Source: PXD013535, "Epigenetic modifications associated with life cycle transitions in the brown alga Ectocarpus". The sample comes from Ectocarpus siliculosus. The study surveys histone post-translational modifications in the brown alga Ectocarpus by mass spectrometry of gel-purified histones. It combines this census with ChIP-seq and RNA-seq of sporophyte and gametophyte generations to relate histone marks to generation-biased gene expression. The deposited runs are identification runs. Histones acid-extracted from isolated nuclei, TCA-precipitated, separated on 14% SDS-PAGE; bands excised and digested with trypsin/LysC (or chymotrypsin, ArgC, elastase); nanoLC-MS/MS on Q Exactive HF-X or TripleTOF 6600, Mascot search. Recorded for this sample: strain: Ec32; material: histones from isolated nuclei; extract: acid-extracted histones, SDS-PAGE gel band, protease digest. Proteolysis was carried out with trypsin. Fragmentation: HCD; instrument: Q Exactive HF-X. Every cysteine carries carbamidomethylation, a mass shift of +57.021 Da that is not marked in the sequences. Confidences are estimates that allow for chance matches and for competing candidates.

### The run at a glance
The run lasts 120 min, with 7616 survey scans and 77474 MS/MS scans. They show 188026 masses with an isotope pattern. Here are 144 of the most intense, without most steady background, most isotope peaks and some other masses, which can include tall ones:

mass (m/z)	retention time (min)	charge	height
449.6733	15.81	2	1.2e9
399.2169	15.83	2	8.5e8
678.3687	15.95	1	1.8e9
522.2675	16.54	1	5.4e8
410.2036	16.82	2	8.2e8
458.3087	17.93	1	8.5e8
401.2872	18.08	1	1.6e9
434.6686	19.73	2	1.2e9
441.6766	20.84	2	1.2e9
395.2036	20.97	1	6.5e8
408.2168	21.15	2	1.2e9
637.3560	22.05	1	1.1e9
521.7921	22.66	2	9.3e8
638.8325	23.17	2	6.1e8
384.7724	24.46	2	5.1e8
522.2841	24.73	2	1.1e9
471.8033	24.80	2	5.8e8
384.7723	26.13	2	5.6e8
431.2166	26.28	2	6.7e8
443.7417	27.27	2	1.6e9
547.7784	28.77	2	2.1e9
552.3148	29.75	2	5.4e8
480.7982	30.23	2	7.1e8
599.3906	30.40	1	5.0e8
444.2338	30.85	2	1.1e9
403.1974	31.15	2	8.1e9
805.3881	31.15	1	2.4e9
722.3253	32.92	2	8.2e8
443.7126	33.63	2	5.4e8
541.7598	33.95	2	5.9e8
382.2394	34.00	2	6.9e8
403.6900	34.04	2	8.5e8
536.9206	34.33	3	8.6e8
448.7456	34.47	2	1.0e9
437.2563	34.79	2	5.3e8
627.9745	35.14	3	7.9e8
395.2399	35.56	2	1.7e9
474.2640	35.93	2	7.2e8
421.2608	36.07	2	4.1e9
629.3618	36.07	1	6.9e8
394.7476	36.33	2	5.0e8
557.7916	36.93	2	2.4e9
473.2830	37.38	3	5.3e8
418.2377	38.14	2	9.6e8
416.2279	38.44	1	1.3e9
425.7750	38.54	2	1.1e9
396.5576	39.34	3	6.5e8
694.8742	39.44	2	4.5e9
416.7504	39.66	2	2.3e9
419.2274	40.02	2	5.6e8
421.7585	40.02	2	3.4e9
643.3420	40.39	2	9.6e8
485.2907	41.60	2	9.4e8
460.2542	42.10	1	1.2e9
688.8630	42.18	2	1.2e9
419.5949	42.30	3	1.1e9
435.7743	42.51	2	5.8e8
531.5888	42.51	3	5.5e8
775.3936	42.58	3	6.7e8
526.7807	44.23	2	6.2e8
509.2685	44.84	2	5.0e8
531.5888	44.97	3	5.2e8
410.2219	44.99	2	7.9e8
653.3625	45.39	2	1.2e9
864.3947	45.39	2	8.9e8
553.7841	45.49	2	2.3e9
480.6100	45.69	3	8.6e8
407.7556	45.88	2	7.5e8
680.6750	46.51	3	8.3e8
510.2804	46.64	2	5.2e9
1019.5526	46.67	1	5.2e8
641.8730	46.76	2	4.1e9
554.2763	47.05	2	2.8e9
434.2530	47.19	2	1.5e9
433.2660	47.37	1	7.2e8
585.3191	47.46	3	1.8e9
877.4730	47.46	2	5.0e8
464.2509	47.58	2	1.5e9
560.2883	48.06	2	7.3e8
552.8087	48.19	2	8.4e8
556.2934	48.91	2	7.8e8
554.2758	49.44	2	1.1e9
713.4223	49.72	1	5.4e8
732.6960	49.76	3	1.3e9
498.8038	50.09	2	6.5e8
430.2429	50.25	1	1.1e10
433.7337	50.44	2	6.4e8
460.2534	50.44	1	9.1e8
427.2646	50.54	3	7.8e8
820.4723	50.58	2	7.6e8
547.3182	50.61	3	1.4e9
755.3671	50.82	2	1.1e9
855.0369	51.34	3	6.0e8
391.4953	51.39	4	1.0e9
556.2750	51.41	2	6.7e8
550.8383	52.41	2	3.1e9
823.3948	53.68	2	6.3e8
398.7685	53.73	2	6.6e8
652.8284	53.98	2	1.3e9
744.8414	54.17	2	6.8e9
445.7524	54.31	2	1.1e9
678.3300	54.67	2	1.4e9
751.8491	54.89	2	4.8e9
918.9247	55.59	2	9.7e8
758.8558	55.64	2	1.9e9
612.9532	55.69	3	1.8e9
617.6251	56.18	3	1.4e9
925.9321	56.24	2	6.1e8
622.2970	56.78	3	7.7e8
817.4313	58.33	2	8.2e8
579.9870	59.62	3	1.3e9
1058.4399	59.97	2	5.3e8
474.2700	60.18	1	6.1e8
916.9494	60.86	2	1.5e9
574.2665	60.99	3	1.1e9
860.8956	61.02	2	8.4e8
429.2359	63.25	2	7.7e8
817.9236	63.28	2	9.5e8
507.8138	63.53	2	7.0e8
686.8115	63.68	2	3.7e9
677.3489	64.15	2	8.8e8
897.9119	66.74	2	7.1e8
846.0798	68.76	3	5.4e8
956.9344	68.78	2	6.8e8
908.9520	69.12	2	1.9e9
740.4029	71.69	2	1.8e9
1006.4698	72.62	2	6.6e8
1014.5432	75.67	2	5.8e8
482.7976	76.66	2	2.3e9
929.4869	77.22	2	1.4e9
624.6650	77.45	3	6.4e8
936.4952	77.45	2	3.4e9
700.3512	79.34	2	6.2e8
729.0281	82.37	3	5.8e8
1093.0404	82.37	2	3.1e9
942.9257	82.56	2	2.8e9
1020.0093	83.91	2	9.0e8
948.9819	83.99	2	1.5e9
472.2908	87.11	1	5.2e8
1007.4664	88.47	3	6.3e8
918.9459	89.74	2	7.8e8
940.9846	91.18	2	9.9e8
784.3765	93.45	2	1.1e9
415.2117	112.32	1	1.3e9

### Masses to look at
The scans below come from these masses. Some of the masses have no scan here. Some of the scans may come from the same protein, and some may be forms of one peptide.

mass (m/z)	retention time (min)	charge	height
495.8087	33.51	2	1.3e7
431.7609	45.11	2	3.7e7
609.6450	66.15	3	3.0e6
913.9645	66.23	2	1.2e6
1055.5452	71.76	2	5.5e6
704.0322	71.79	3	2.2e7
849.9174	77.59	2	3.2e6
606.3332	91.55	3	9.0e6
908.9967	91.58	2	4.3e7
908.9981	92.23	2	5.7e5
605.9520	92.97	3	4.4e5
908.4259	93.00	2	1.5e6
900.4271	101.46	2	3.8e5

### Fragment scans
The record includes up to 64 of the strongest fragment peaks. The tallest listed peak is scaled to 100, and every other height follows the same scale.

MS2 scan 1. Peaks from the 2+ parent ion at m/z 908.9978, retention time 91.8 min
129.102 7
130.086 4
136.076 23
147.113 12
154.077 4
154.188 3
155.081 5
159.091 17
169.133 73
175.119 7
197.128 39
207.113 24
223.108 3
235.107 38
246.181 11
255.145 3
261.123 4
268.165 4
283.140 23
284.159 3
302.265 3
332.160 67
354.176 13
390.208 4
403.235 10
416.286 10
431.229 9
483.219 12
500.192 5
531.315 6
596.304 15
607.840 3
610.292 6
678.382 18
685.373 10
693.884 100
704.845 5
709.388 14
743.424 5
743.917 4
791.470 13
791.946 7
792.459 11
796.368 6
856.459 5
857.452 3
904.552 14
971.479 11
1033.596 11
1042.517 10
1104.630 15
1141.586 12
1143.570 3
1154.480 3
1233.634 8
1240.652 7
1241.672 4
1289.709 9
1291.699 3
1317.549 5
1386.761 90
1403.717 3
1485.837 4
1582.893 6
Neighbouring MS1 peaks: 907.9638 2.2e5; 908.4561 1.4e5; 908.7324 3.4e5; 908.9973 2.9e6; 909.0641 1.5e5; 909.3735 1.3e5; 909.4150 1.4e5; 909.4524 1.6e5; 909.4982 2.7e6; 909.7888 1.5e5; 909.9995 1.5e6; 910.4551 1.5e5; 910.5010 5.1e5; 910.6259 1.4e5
Peak identities:
147.11 y1+ +K
246.18 y2+ +V
416.29 y4+ +AV
531.32 y5+ +D
678.38 y6+ +F
791.47 y7+ +I
904.55 y8+ +L
1033.60 y9+ +E
1104.63 y10+ +A
1289.71 y12+ +GQ
1386.76 y13+ +P
693.88 y13++
1485.84 y14+ +V
743.42 y14++
1582.89 y15+ +P
791.95 y15++
235.11 b2+ +AY
332.16 b3+ +P
431.23 b4+ +V
129.10 y1-H2O+
130.09 y1-NH3+
607.84 y11-H2O++
685.37 y13-NH3++
207.11 a2+
403.24 a4+
155.08 int(PG)
169.13 int(PV-CO)
197.13 int(PV)
261.12 int(YP)
283.14 int(PGQ)
354.18 int(PGQA)
483.22 int(PGQAE)
596.30 int(PGQAEL)
136.08 immonium Y
Call: AYPVPGQAELIFDAVVK
Est. probability: 0.99
Competing matches: none found

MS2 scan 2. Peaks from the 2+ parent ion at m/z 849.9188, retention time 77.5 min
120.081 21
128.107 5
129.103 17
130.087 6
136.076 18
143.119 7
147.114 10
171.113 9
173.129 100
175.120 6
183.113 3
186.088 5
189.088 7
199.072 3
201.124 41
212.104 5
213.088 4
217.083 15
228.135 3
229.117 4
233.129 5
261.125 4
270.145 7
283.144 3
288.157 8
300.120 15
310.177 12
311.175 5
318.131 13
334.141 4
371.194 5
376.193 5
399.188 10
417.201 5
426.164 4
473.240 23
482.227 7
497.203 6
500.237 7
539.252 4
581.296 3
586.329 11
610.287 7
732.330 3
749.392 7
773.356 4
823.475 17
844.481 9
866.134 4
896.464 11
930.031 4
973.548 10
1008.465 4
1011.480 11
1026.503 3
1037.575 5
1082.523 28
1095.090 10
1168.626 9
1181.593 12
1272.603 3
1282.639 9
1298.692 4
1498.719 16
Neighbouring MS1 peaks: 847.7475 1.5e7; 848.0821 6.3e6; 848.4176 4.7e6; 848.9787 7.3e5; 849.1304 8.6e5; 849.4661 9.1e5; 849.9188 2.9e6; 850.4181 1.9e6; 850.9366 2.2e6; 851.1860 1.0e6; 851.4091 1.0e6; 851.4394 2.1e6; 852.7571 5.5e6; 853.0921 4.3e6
Peak identities:
147.11 y1+ +K
310.18 y2+ +Y
473.24 y3+ +Y
586.33 y4+ +I
749.39 y5+ +Y
896.46 y6+ +F
1011.48 y7+ +D
1082.52 y8+ +A
1181.59 y9+ +V
1282.64 y10+ +T
1498.72 y12+ +SE
201.12 b2+ +TV
288.16 b3+ +S
417.20 b4+ +E
129.10 y1-H2O+
130.09 y1-NH3+
183.11 b2-H2O+
270.15 b3-H2O+
399.19 b4-H2O+
500.24 b5-H2O+
173.13 a2+
143.12 int(VA-CO)
171.11 int(VA)
189.09 int(SE-CO)
199.07 int(SE-H2O)
217.08 int(SE)
300.12 int(SET-H2O)
318.13 int(SET)
334.14 int(ADF)
497.20 int(ADFY)
539.25 int(DFYI)
120.08 immonium F
136.08 immonium Y
Call: TVSETVADFYIYYK
Est. probability: 0.99
Competing matches: none found

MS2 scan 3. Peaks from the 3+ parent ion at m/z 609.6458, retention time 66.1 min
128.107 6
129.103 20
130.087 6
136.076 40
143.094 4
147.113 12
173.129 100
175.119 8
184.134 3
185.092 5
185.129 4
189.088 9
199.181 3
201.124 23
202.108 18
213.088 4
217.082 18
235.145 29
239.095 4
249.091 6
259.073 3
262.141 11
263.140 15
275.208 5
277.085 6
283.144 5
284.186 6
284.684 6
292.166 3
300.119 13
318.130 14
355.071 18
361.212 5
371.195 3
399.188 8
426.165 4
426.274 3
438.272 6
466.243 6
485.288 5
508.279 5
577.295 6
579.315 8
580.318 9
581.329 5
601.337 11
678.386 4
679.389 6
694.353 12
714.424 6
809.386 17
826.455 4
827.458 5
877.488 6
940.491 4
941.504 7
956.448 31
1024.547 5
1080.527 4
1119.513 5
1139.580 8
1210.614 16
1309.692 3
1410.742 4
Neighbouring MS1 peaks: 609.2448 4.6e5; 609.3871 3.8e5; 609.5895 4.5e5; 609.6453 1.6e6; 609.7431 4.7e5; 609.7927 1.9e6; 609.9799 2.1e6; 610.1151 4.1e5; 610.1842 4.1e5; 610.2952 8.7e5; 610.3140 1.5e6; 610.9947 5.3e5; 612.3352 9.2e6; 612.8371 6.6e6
Relative to scan 2, this peptide measures about 128.09 Da heavier. Recurring here: that scan's b2+ and y1+. Moved by the same mass: that scan's y2+ to 438.27 (y3+ here), y3+ to 601.34 (y4+ here), y4+ to 714.42 (y5+ here), y5+ to 877.49 (y6+ here), y6+ to 1024.55 (y7+ here).
Peak identities:
147.11 y1+ +K
275.21 y2+ +K
438.27 y3+ +Y
601.34 y4+ +Y
714.42 y5+ +I
877.49 y6+ +Y
1024.55 y7+ +F
1139.58 y8+ +D
1210.61 y9+ +A
1309.69 y10+ +V
1410.74 y11+ +T
201.12 b2+ +TV
129.10 y1-H2O+
130.09 y1-NH3+
399.19 b4-H2O+
173.13 a2+
300.12 int(SET-H2O)
318.13 int(SET)
426.17 int(DFY)
136.08 immonium Y
Call: TVSETVADFYIYYKK
Est. probability: 0.99
Competing matches: none found

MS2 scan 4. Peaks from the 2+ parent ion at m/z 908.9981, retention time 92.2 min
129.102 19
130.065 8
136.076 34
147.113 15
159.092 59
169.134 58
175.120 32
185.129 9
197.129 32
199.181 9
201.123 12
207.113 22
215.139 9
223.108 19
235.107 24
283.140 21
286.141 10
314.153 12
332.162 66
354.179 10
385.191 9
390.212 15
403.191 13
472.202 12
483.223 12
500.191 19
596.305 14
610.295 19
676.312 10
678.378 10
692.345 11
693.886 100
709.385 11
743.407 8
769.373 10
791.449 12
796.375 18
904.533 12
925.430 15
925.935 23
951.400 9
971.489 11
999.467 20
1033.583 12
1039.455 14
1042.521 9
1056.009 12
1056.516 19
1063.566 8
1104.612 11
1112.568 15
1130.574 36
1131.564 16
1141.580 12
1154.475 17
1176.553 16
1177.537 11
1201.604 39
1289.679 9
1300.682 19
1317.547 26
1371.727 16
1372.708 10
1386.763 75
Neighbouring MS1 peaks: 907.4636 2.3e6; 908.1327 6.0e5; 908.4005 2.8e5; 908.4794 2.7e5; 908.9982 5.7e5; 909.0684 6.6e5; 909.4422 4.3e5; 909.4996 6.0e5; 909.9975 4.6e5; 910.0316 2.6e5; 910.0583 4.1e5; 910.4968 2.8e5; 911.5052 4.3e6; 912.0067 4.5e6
The same precursor as scan 1 and at about the same time. Shared peaks include scan 1's y1+, y6+, y8+, y9+, y10+, y13+, y13++ and y14++.
Peak identities:
147.11 y1+ +K
678.38 y6+
904.53 y8+ +LI
1033.58 y9+ +E
1104.61 y10+ +A
1386.76 y13+ +PGQ
693.89 y13++
743.41 y14++ +V
235.11 b2+ +AY
332.16 b3+ +P
129.10 y1-H2O+
314.15 b3-H2O+
207.11 a2+
283.14 int(PGQ)
286.14 int(DAV)
354.18 int(PGQA)
596.31 int(PGQAEL)
136.08 immonium Y
Call: AYPVPGQAELIFDAVVK
Est. probability: 0.99
Competing matches: none found

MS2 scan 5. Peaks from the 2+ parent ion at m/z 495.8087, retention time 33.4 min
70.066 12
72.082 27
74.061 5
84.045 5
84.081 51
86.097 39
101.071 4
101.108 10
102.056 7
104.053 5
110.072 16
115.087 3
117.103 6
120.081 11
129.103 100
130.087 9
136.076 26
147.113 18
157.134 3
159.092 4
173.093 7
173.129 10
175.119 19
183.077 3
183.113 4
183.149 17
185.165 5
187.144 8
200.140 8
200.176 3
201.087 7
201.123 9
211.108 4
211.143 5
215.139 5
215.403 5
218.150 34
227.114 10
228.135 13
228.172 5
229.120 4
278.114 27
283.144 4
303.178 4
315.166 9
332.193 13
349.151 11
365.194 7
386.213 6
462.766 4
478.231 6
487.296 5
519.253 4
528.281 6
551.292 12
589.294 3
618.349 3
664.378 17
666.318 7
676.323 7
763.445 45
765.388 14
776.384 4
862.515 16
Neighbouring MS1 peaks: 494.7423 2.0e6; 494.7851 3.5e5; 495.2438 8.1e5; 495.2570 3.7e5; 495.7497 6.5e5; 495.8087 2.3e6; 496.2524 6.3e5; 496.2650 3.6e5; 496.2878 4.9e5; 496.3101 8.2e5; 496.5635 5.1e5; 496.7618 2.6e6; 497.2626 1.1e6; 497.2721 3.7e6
Peak identities:
175.12 y1+ +R
551.29 y4+ +TQF
664.38 y5+ +L
763.45 y6+ +V
862.52 y7+ +V
228.17 b2+ +KV
211.14 b2-NH3+
101.11 a1+
200.18 a2+
487.30 p-NH3++
72.08 immonium V
74.06 immonium T
84.05 immonium Q-NH3
84.08 immonium K-NH3
86.10 immonium L/I
101.07 immonium Q
120.08 immonium F
Call: KVVLTQFR
Est. probability: 0.99
Competing matches: none found

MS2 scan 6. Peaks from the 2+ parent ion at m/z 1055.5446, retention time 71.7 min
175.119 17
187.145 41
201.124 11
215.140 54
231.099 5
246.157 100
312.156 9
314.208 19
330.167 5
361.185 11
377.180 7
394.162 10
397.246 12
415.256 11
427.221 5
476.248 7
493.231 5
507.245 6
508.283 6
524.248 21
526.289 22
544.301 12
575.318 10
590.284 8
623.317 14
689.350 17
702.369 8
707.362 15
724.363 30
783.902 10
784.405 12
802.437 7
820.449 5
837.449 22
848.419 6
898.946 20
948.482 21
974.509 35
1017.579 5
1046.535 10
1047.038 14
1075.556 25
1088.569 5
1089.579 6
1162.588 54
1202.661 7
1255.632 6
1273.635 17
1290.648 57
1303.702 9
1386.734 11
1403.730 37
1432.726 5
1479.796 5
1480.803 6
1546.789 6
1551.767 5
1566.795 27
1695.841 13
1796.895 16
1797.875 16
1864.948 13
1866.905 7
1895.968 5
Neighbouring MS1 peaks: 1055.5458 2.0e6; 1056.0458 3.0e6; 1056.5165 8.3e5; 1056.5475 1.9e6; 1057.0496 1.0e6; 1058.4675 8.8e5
Peak identities:
175.12 y1+ +R
246.16 y2+ +A
361.19 y3+ +D
524.25 y4+ +Y
623.32 y5+ +V
724.36 y6+ +T
837.45 y7+ +L
974.51 y8+ +H
1075.56 y9+ +T
1162.59 y10+ +S
1290.65 y11+ +Q
1403.73 y12+ +L
702.37 y12++
1566.80 y13+ +Y
783.90 y13++
1695.84 y14+ +E
848.42 y14++
1796.90 y15+ +T
898.95 y15++
1895.97 y16+ +V
948.48 y16++
215.14 b2+ +TI
314.21 b3+ +V
415.26 b4+ +T
544.30 b5+ +E
707.36 b6+ +Y
820.45 b7+ +L
1273.64 b11+
1386.73 b12+ +L
1864.95 b16+
397.25 b4-H2O+
526.29 b5-H2O+
689.35 b6-H2O+
802.44 b7-H2O+
1255.63 b11-H2O+
187.15 a2+
1046.54 p-H2O++
1047.04 p-NH3++
201.12 int(VT)
231.10 int(TE)
312.16 int(VTE-H2O)
330.17 int(VTE)
394.16 int(TEY)
493.23 int(VTEY)
507.25 int(TEYL)
784.41 y13++ M+1
Call: TIVTEYLQSTHLTVYDAR
Est. probability: 0.99
Competing matches: none found

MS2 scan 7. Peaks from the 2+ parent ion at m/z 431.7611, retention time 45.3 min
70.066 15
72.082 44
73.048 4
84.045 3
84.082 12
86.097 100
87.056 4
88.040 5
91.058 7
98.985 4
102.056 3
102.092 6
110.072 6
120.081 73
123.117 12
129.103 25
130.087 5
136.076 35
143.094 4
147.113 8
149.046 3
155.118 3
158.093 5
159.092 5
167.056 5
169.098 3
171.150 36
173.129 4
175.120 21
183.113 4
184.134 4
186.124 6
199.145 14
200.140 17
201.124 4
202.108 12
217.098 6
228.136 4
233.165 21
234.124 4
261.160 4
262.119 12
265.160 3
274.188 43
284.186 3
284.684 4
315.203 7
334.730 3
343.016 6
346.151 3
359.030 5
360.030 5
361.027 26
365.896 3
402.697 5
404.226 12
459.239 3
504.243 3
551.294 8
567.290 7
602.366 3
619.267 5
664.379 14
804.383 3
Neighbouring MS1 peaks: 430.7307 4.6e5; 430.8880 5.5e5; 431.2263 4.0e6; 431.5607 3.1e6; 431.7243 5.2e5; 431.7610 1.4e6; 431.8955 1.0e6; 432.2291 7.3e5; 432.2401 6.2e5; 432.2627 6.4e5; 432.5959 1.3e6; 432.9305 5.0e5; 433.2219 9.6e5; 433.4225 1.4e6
Against scan 5, the neutral mass is about 128.10 Da lighter. Shared peaks include that scan's y1+, y4+ and y5+.
Peak identities:
175.12 y1+ +R
551.29 y4+ +TQF
664.38 y5+ +L
199.15 b2+ +VV
158.09 y1-NH3+
171.15 a2+
72.08 immonium V
84.05 immonium Q-NH3
86.10 immonium L/I
120.08 immonium F
Call: VVLTQFR
Est. probability: 0.85
Competing matches: none found

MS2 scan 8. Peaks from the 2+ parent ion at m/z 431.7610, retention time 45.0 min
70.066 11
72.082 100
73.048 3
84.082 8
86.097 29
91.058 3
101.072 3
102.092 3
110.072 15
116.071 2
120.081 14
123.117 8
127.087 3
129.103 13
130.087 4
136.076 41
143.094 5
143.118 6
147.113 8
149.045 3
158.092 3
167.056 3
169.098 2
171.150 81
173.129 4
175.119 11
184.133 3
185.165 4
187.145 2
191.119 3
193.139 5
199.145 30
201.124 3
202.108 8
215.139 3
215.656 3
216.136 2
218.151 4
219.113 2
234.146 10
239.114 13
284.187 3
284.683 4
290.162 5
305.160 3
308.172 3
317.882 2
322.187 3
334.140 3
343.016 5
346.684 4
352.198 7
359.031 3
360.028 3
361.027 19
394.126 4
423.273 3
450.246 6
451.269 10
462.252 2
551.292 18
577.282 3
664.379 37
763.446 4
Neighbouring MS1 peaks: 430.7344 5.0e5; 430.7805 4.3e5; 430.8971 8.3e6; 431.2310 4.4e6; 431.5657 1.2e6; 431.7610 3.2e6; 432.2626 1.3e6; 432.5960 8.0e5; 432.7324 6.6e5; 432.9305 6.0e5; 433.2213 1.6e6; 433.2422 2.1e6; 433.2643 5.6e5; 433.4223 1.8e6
The same precursor as scan 7 and at about the same time. Recurring here: that scan's b2+, y1+, y4+ and y5+.
Peak identities:
175.12 y1+ +R
322.19 y2+ +F
450.25 y3+ +Q
551.29 y4+ +T
664.38 y5+ +L
763.45 y6+ +V
199.15 b2+ +VV
158.09 y1-NH3+
305.16 y2-NH3+
171.15 a2+
187.15 int(LT-CO)
215.14 int(LT)
72.08 immonium V
86.10 immonium L/I
101.07 immonium Q
120.08 immonium F
Call: VVLTQFR
Est. probability: 0.99
Competing matches: none found

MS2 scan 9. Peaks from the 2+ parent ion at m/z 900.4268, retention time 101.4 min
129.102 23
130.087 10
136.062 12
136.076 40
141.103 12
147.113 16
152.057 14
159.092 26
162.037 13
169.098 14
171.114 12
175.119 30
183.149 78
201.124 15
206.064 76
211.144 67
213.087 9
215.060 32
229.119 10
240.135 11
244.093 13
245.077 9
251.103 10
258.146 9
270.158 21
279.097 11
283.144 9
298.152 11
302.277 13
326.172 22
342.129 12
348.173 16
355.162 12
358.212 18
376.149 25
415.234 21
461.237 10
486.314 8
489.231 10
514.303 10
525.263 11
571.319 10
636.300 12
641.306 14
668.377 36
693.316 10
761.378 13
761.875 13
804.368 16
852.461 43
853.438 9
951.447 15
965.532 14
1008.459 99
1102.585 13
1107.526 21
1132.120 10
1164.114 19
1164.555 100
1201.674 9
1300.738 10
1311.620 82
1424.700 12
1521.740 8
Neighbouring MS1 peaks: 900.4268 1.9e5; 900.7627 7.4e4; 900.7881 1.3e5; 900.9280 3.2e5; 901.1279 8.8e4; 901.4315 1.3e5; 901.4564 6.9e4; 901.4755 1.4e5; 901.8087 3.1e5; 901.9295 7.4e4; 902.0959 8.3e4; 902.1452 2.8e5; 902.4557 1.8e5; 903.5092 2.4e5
Peak identities:
175.12 y1+ +R
641.31 y5+
804.37 y6+ +Y
951.45 y7+ +F
1008.46 y8+ +G
1107.53 y9+ +V
1164.56 y10+ +G
1311.62 y11+ +F
1424.70 y12+ +L
1521.74 y13+ +P
761.38 y13++
279.10 b2+ +YD
376.15 b3+ +P
489.23 b4+ +L
636.30 b5+ +F
693.32 b6+ +G
251.10 a2+
461.24 a4+
326.17 int(DPL)
358.21 int(PLF)
415.23 int(PLFG)
514.30 int(PLFGV)
571.32 int(PLFGVG)
136.08 immonium Y
761.88 y13++ M+1
Call: YDPLFGVGFYTSFMR
Est. probability: 0.99
Competing matches: none found

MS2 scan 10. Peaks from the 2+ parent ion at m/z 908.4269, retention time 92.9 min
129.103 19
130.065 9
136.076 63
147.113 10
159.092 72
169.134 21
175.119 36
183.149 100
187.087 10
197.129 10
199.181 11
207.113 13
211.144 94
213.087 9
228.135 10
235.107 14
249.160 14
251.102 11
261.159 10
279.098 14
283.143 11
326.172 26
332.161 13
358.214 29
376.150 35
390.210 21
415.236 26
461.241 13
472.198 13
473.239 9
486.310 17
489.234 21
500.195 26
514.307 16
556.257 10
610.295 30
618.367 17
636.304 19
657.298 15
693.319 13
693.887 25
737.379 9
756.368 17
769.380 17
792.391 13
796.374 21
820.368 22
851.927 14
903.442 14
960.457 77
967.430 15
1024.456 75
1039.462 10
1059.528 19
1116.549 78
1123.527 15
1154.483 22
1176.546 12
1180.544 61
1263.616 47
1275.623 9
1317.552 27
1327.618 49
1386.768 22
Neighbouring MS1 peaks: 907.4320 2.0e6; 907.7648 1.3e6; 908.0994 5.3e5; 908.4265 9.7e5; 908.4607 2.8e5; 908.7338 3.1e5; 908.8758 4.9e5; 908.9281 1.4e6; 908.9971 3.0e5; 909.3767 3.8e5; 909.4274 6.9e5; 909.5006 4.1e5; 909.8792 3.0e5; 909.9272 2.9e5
Compared with scan 9, the neutral mass is about 16.00 Da heavier. Shared peaks include that scan's b2+, b3+, b4+, b5+, b6+ and y1+. Shifted by that mass: scan 9's y5+ to 657.30, y6+ to 820.37, y7+ to 967.43, y8+ to 1024.46, y9+ to 1123.53.
Peak identities:
175.12 y1+ +R
556.26 y4+ +SFM[+15.9949]
657.30 y5+ +T
820.37 y6+ +Y
967.43 y7+ +F
1024.46 y8+ +G
1123.53 y9+ +V
1180.54 y10+ +G
1327.62 y11+ +F
769.38 y13++ +PL
279.10 b2+ +YD
376.15 b3+ +P
489.23 b4+ +L
636.30 b5+ +F
693.32 b6+ +G
792.39 b7+ +V
756.37 y6-CH4SO+
903.44 y7-CH4SO+
960.46 y8-CH4SO+
1059.53 y9-CH4SO+
1116.55 y10-CH4SO+
1263.62 y11-CH4SO+
737.38 y13-CH4SO++
251.10 a2+
461.24 a4+
326.17 int(DPL)
358.21 int(PLF)
415.24 int(PLFG)
473.24 int(DPLF)
136.08 immonium Y
Call: YDPLFGVGFYTSFM[+15.9949]R
Est. probability: 0.99
Competing matches: none found

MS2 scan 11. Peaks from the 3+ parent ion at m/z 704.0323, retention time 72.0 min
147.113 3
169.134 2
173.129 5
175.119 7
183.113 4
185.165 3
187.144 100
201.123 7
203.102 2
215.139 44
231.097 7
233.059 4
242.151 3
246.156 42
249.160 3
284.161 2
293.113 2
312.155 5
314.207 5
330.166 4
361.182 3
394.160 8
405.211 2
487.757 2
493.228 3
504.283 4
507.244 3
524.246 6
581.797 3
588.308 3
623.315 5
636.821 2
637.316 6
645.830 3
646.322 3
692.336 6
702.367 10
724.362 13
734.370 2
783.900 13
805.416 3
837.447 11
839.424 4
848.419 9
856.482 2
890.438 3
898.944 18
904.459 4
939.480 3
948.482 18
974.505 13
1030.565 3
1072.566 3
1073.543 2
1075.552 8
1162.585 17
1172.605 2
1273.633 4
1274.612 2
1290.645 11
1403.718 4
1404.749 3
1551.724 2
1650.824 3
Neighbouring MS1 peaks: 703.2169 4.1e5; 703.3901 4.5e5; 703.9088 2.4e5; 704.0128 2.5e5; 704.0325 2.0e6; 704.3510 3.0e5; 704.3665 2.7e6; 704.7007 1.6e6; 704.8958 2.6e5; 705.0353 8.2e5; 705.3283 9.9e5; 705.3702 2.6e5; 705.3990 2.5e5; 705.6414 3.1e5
Same neutral mass as scan 6, in a different charge state and at about the same time. Recurring here: that scan's y10+, y11+, y12+, y12++, y13++, y14++, y15++ and y16++.
Peak identities:
175.12 y1+ +R
246.16 y2+ +A
361.18 y3+ +D
524.25 y4+ +Y
623.32 y5+ +V
724.36 y6+ +T
837.45 y7+ +L
974.51 y8+ +H
487.76 y8++
1075.55 y9+ +T
1162.59 y10+ +S
581.80 y10++
1290.65 y11+ +Q
645.83 y11++
1403.72 y12+ +L
702.37 y12++
783.90 y13++ +Y
848.42 y14++ +E
898.94 y15++ +T
948.48 y16++ +V
215.14 b2+ +TI
314.21 b3+ +V
1273.63 b11+
636.82 y11-H2O++
890.44 y15-NH3++
939.48 y16-H2O++
187.14 a2+
173.13 int(VT-CO)
183.11 int(VT-H2O)
201.12 int(VT)
203.10 int(TE-CO)
231.10 int(TE)
242.15 int(LQ)
293.11 int(EY)
312.16 int(VTE-H2O)
330.17 int(VTE)
394.16 int(TEY)
405.21 int(YLQ)
493.23 int(VTEY)
507.24 int(TEYL)
Call: TIVTEYLQSTHLTVYDAR
Est. probability: 0.99
Competing matches: none found

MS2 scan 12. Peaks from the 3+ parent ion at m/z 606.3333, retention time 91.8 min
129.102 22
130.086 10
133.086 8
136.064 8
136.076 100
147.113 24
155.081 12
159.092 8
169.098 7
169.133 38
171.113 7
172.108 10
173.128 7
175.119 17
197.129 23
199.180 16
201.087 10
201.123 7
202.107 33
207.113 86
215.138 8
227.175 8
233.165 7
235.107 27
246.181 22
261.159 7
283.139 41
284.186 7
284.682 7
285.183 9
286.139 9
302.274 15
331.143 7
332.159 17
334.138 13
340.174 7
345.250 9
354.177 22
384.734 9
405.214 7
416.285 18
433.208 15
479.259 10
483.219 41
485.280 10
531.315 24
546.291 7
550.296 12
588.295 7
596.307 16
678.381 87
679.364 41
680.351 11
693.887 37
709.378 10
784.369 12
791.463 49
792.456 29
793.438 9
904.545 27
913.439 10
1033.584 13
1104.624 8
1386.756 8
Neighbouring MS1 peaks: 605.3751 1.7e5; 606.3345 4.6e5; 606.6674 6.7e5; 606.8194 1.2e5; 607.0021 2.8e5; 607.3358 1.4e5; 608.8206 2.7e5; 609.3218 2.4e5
Same neutral mass as scan 1, in a different charge state and at about the same time. The peaks in common include that scan's y5+, y6+, y7+, y8+, y9+, y10+, y13+ and y13++.
Peak identities:
147.11 y1+ +K
246.18 y2+ +V
345.25 y3+ +V
173.13 y3++
416.29 y4+ +A
531.32 y5+ +D
678.38 y6+ +F
791.46 y7+ +I
904.55 y8+ +L
1033.58 y9+ +E
1104.62 y10+ +A
1386.76 y13+ +PGQ
693.89 y13++
235.11 b2+ +AY
332.16 b3+ +P
913.44 b9+
129.10 y1-H2O+
130.09 y1-NH3+
207.11 a2+
155.08 int(PG)
169.13 int(PV-CO)
171.11 int(AV)
197.13 int(PV)
199.18 int(LI-CO)
201.09 int(AE)
227.18 int(LI)
233.17 int(IF-CO)
261.16 int(IF)
283.14 int(PGQ)
286.14 int(DAV)
334.14 int(FDA)
354.18 int(PGQA)
433.21 int(FDAV)
479.26 int(PVPGQ)
483.22 int(PGQAE)
550.30 int(PVPGQA)
136.08 immonium Y
Call: AYPVPGQAELIFDAVVK
Est. probability: 0.99
Competing matches: none found

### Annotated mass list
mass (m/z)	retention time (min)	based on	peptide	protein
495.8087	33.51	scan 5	KVVLTQFR	Uncharacterized protein (D8LAS7)
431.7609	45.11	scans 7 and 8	VVLTQFR	Uncharacterized protein (D8LAS7)
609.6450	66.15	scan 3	TVSETVADFYIYYKK	Uncharacterized protein (D8LAS7)
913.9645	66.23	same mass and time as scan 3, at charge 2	TVSETVADFYIYYKK	Uncharacterized protein (D8LAS7)
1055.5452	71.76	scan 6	TIVTEYLQSTHLTVYDAR	Uncharacterized protein (D8LAS7)
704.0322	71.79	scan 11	TIVTEYLQSTHLTVYDAR	Uncharacterized protein (D8LAS7)
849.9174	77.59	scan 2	TVSETVADFYIYYK	Uncharacterized protein (D8LAS7)
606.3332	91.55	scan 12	AYPVPGQAELIFDAVVK	Uncharacterized protein (D8LAS7)
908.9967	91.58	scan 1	AYPVPGQAELIFDAVVK	Uncharacterized protein (D8LAS7)
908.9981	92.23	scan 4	AYPVPGQAELIFDAVVK	Uncharacterized protein (D8LAS7)
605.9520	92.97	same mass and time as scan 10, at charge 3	YDPLFGVGFYTSFM[+15.9949]R	Uncharacterized protein (D8LAS7)
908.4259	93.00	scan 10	YDPLFGVGFYTSFM[+15.9949]R	Uncharacterized protein (D8LAS7)
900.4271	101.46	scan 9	YDPLFGVGFYTSFMR	Uncharacterized protein (D8LAS7)

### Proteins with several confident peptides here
- Scans 1, 2, 3, 4, 5, 6, 7, 8, 9, 10, 11 and 12: 7 peptides of Uncharacterized protein (Esi_0000_0006, D8LAS7). These scans cover residues 107-146, 149-163 and 167-183 of its 226 residues.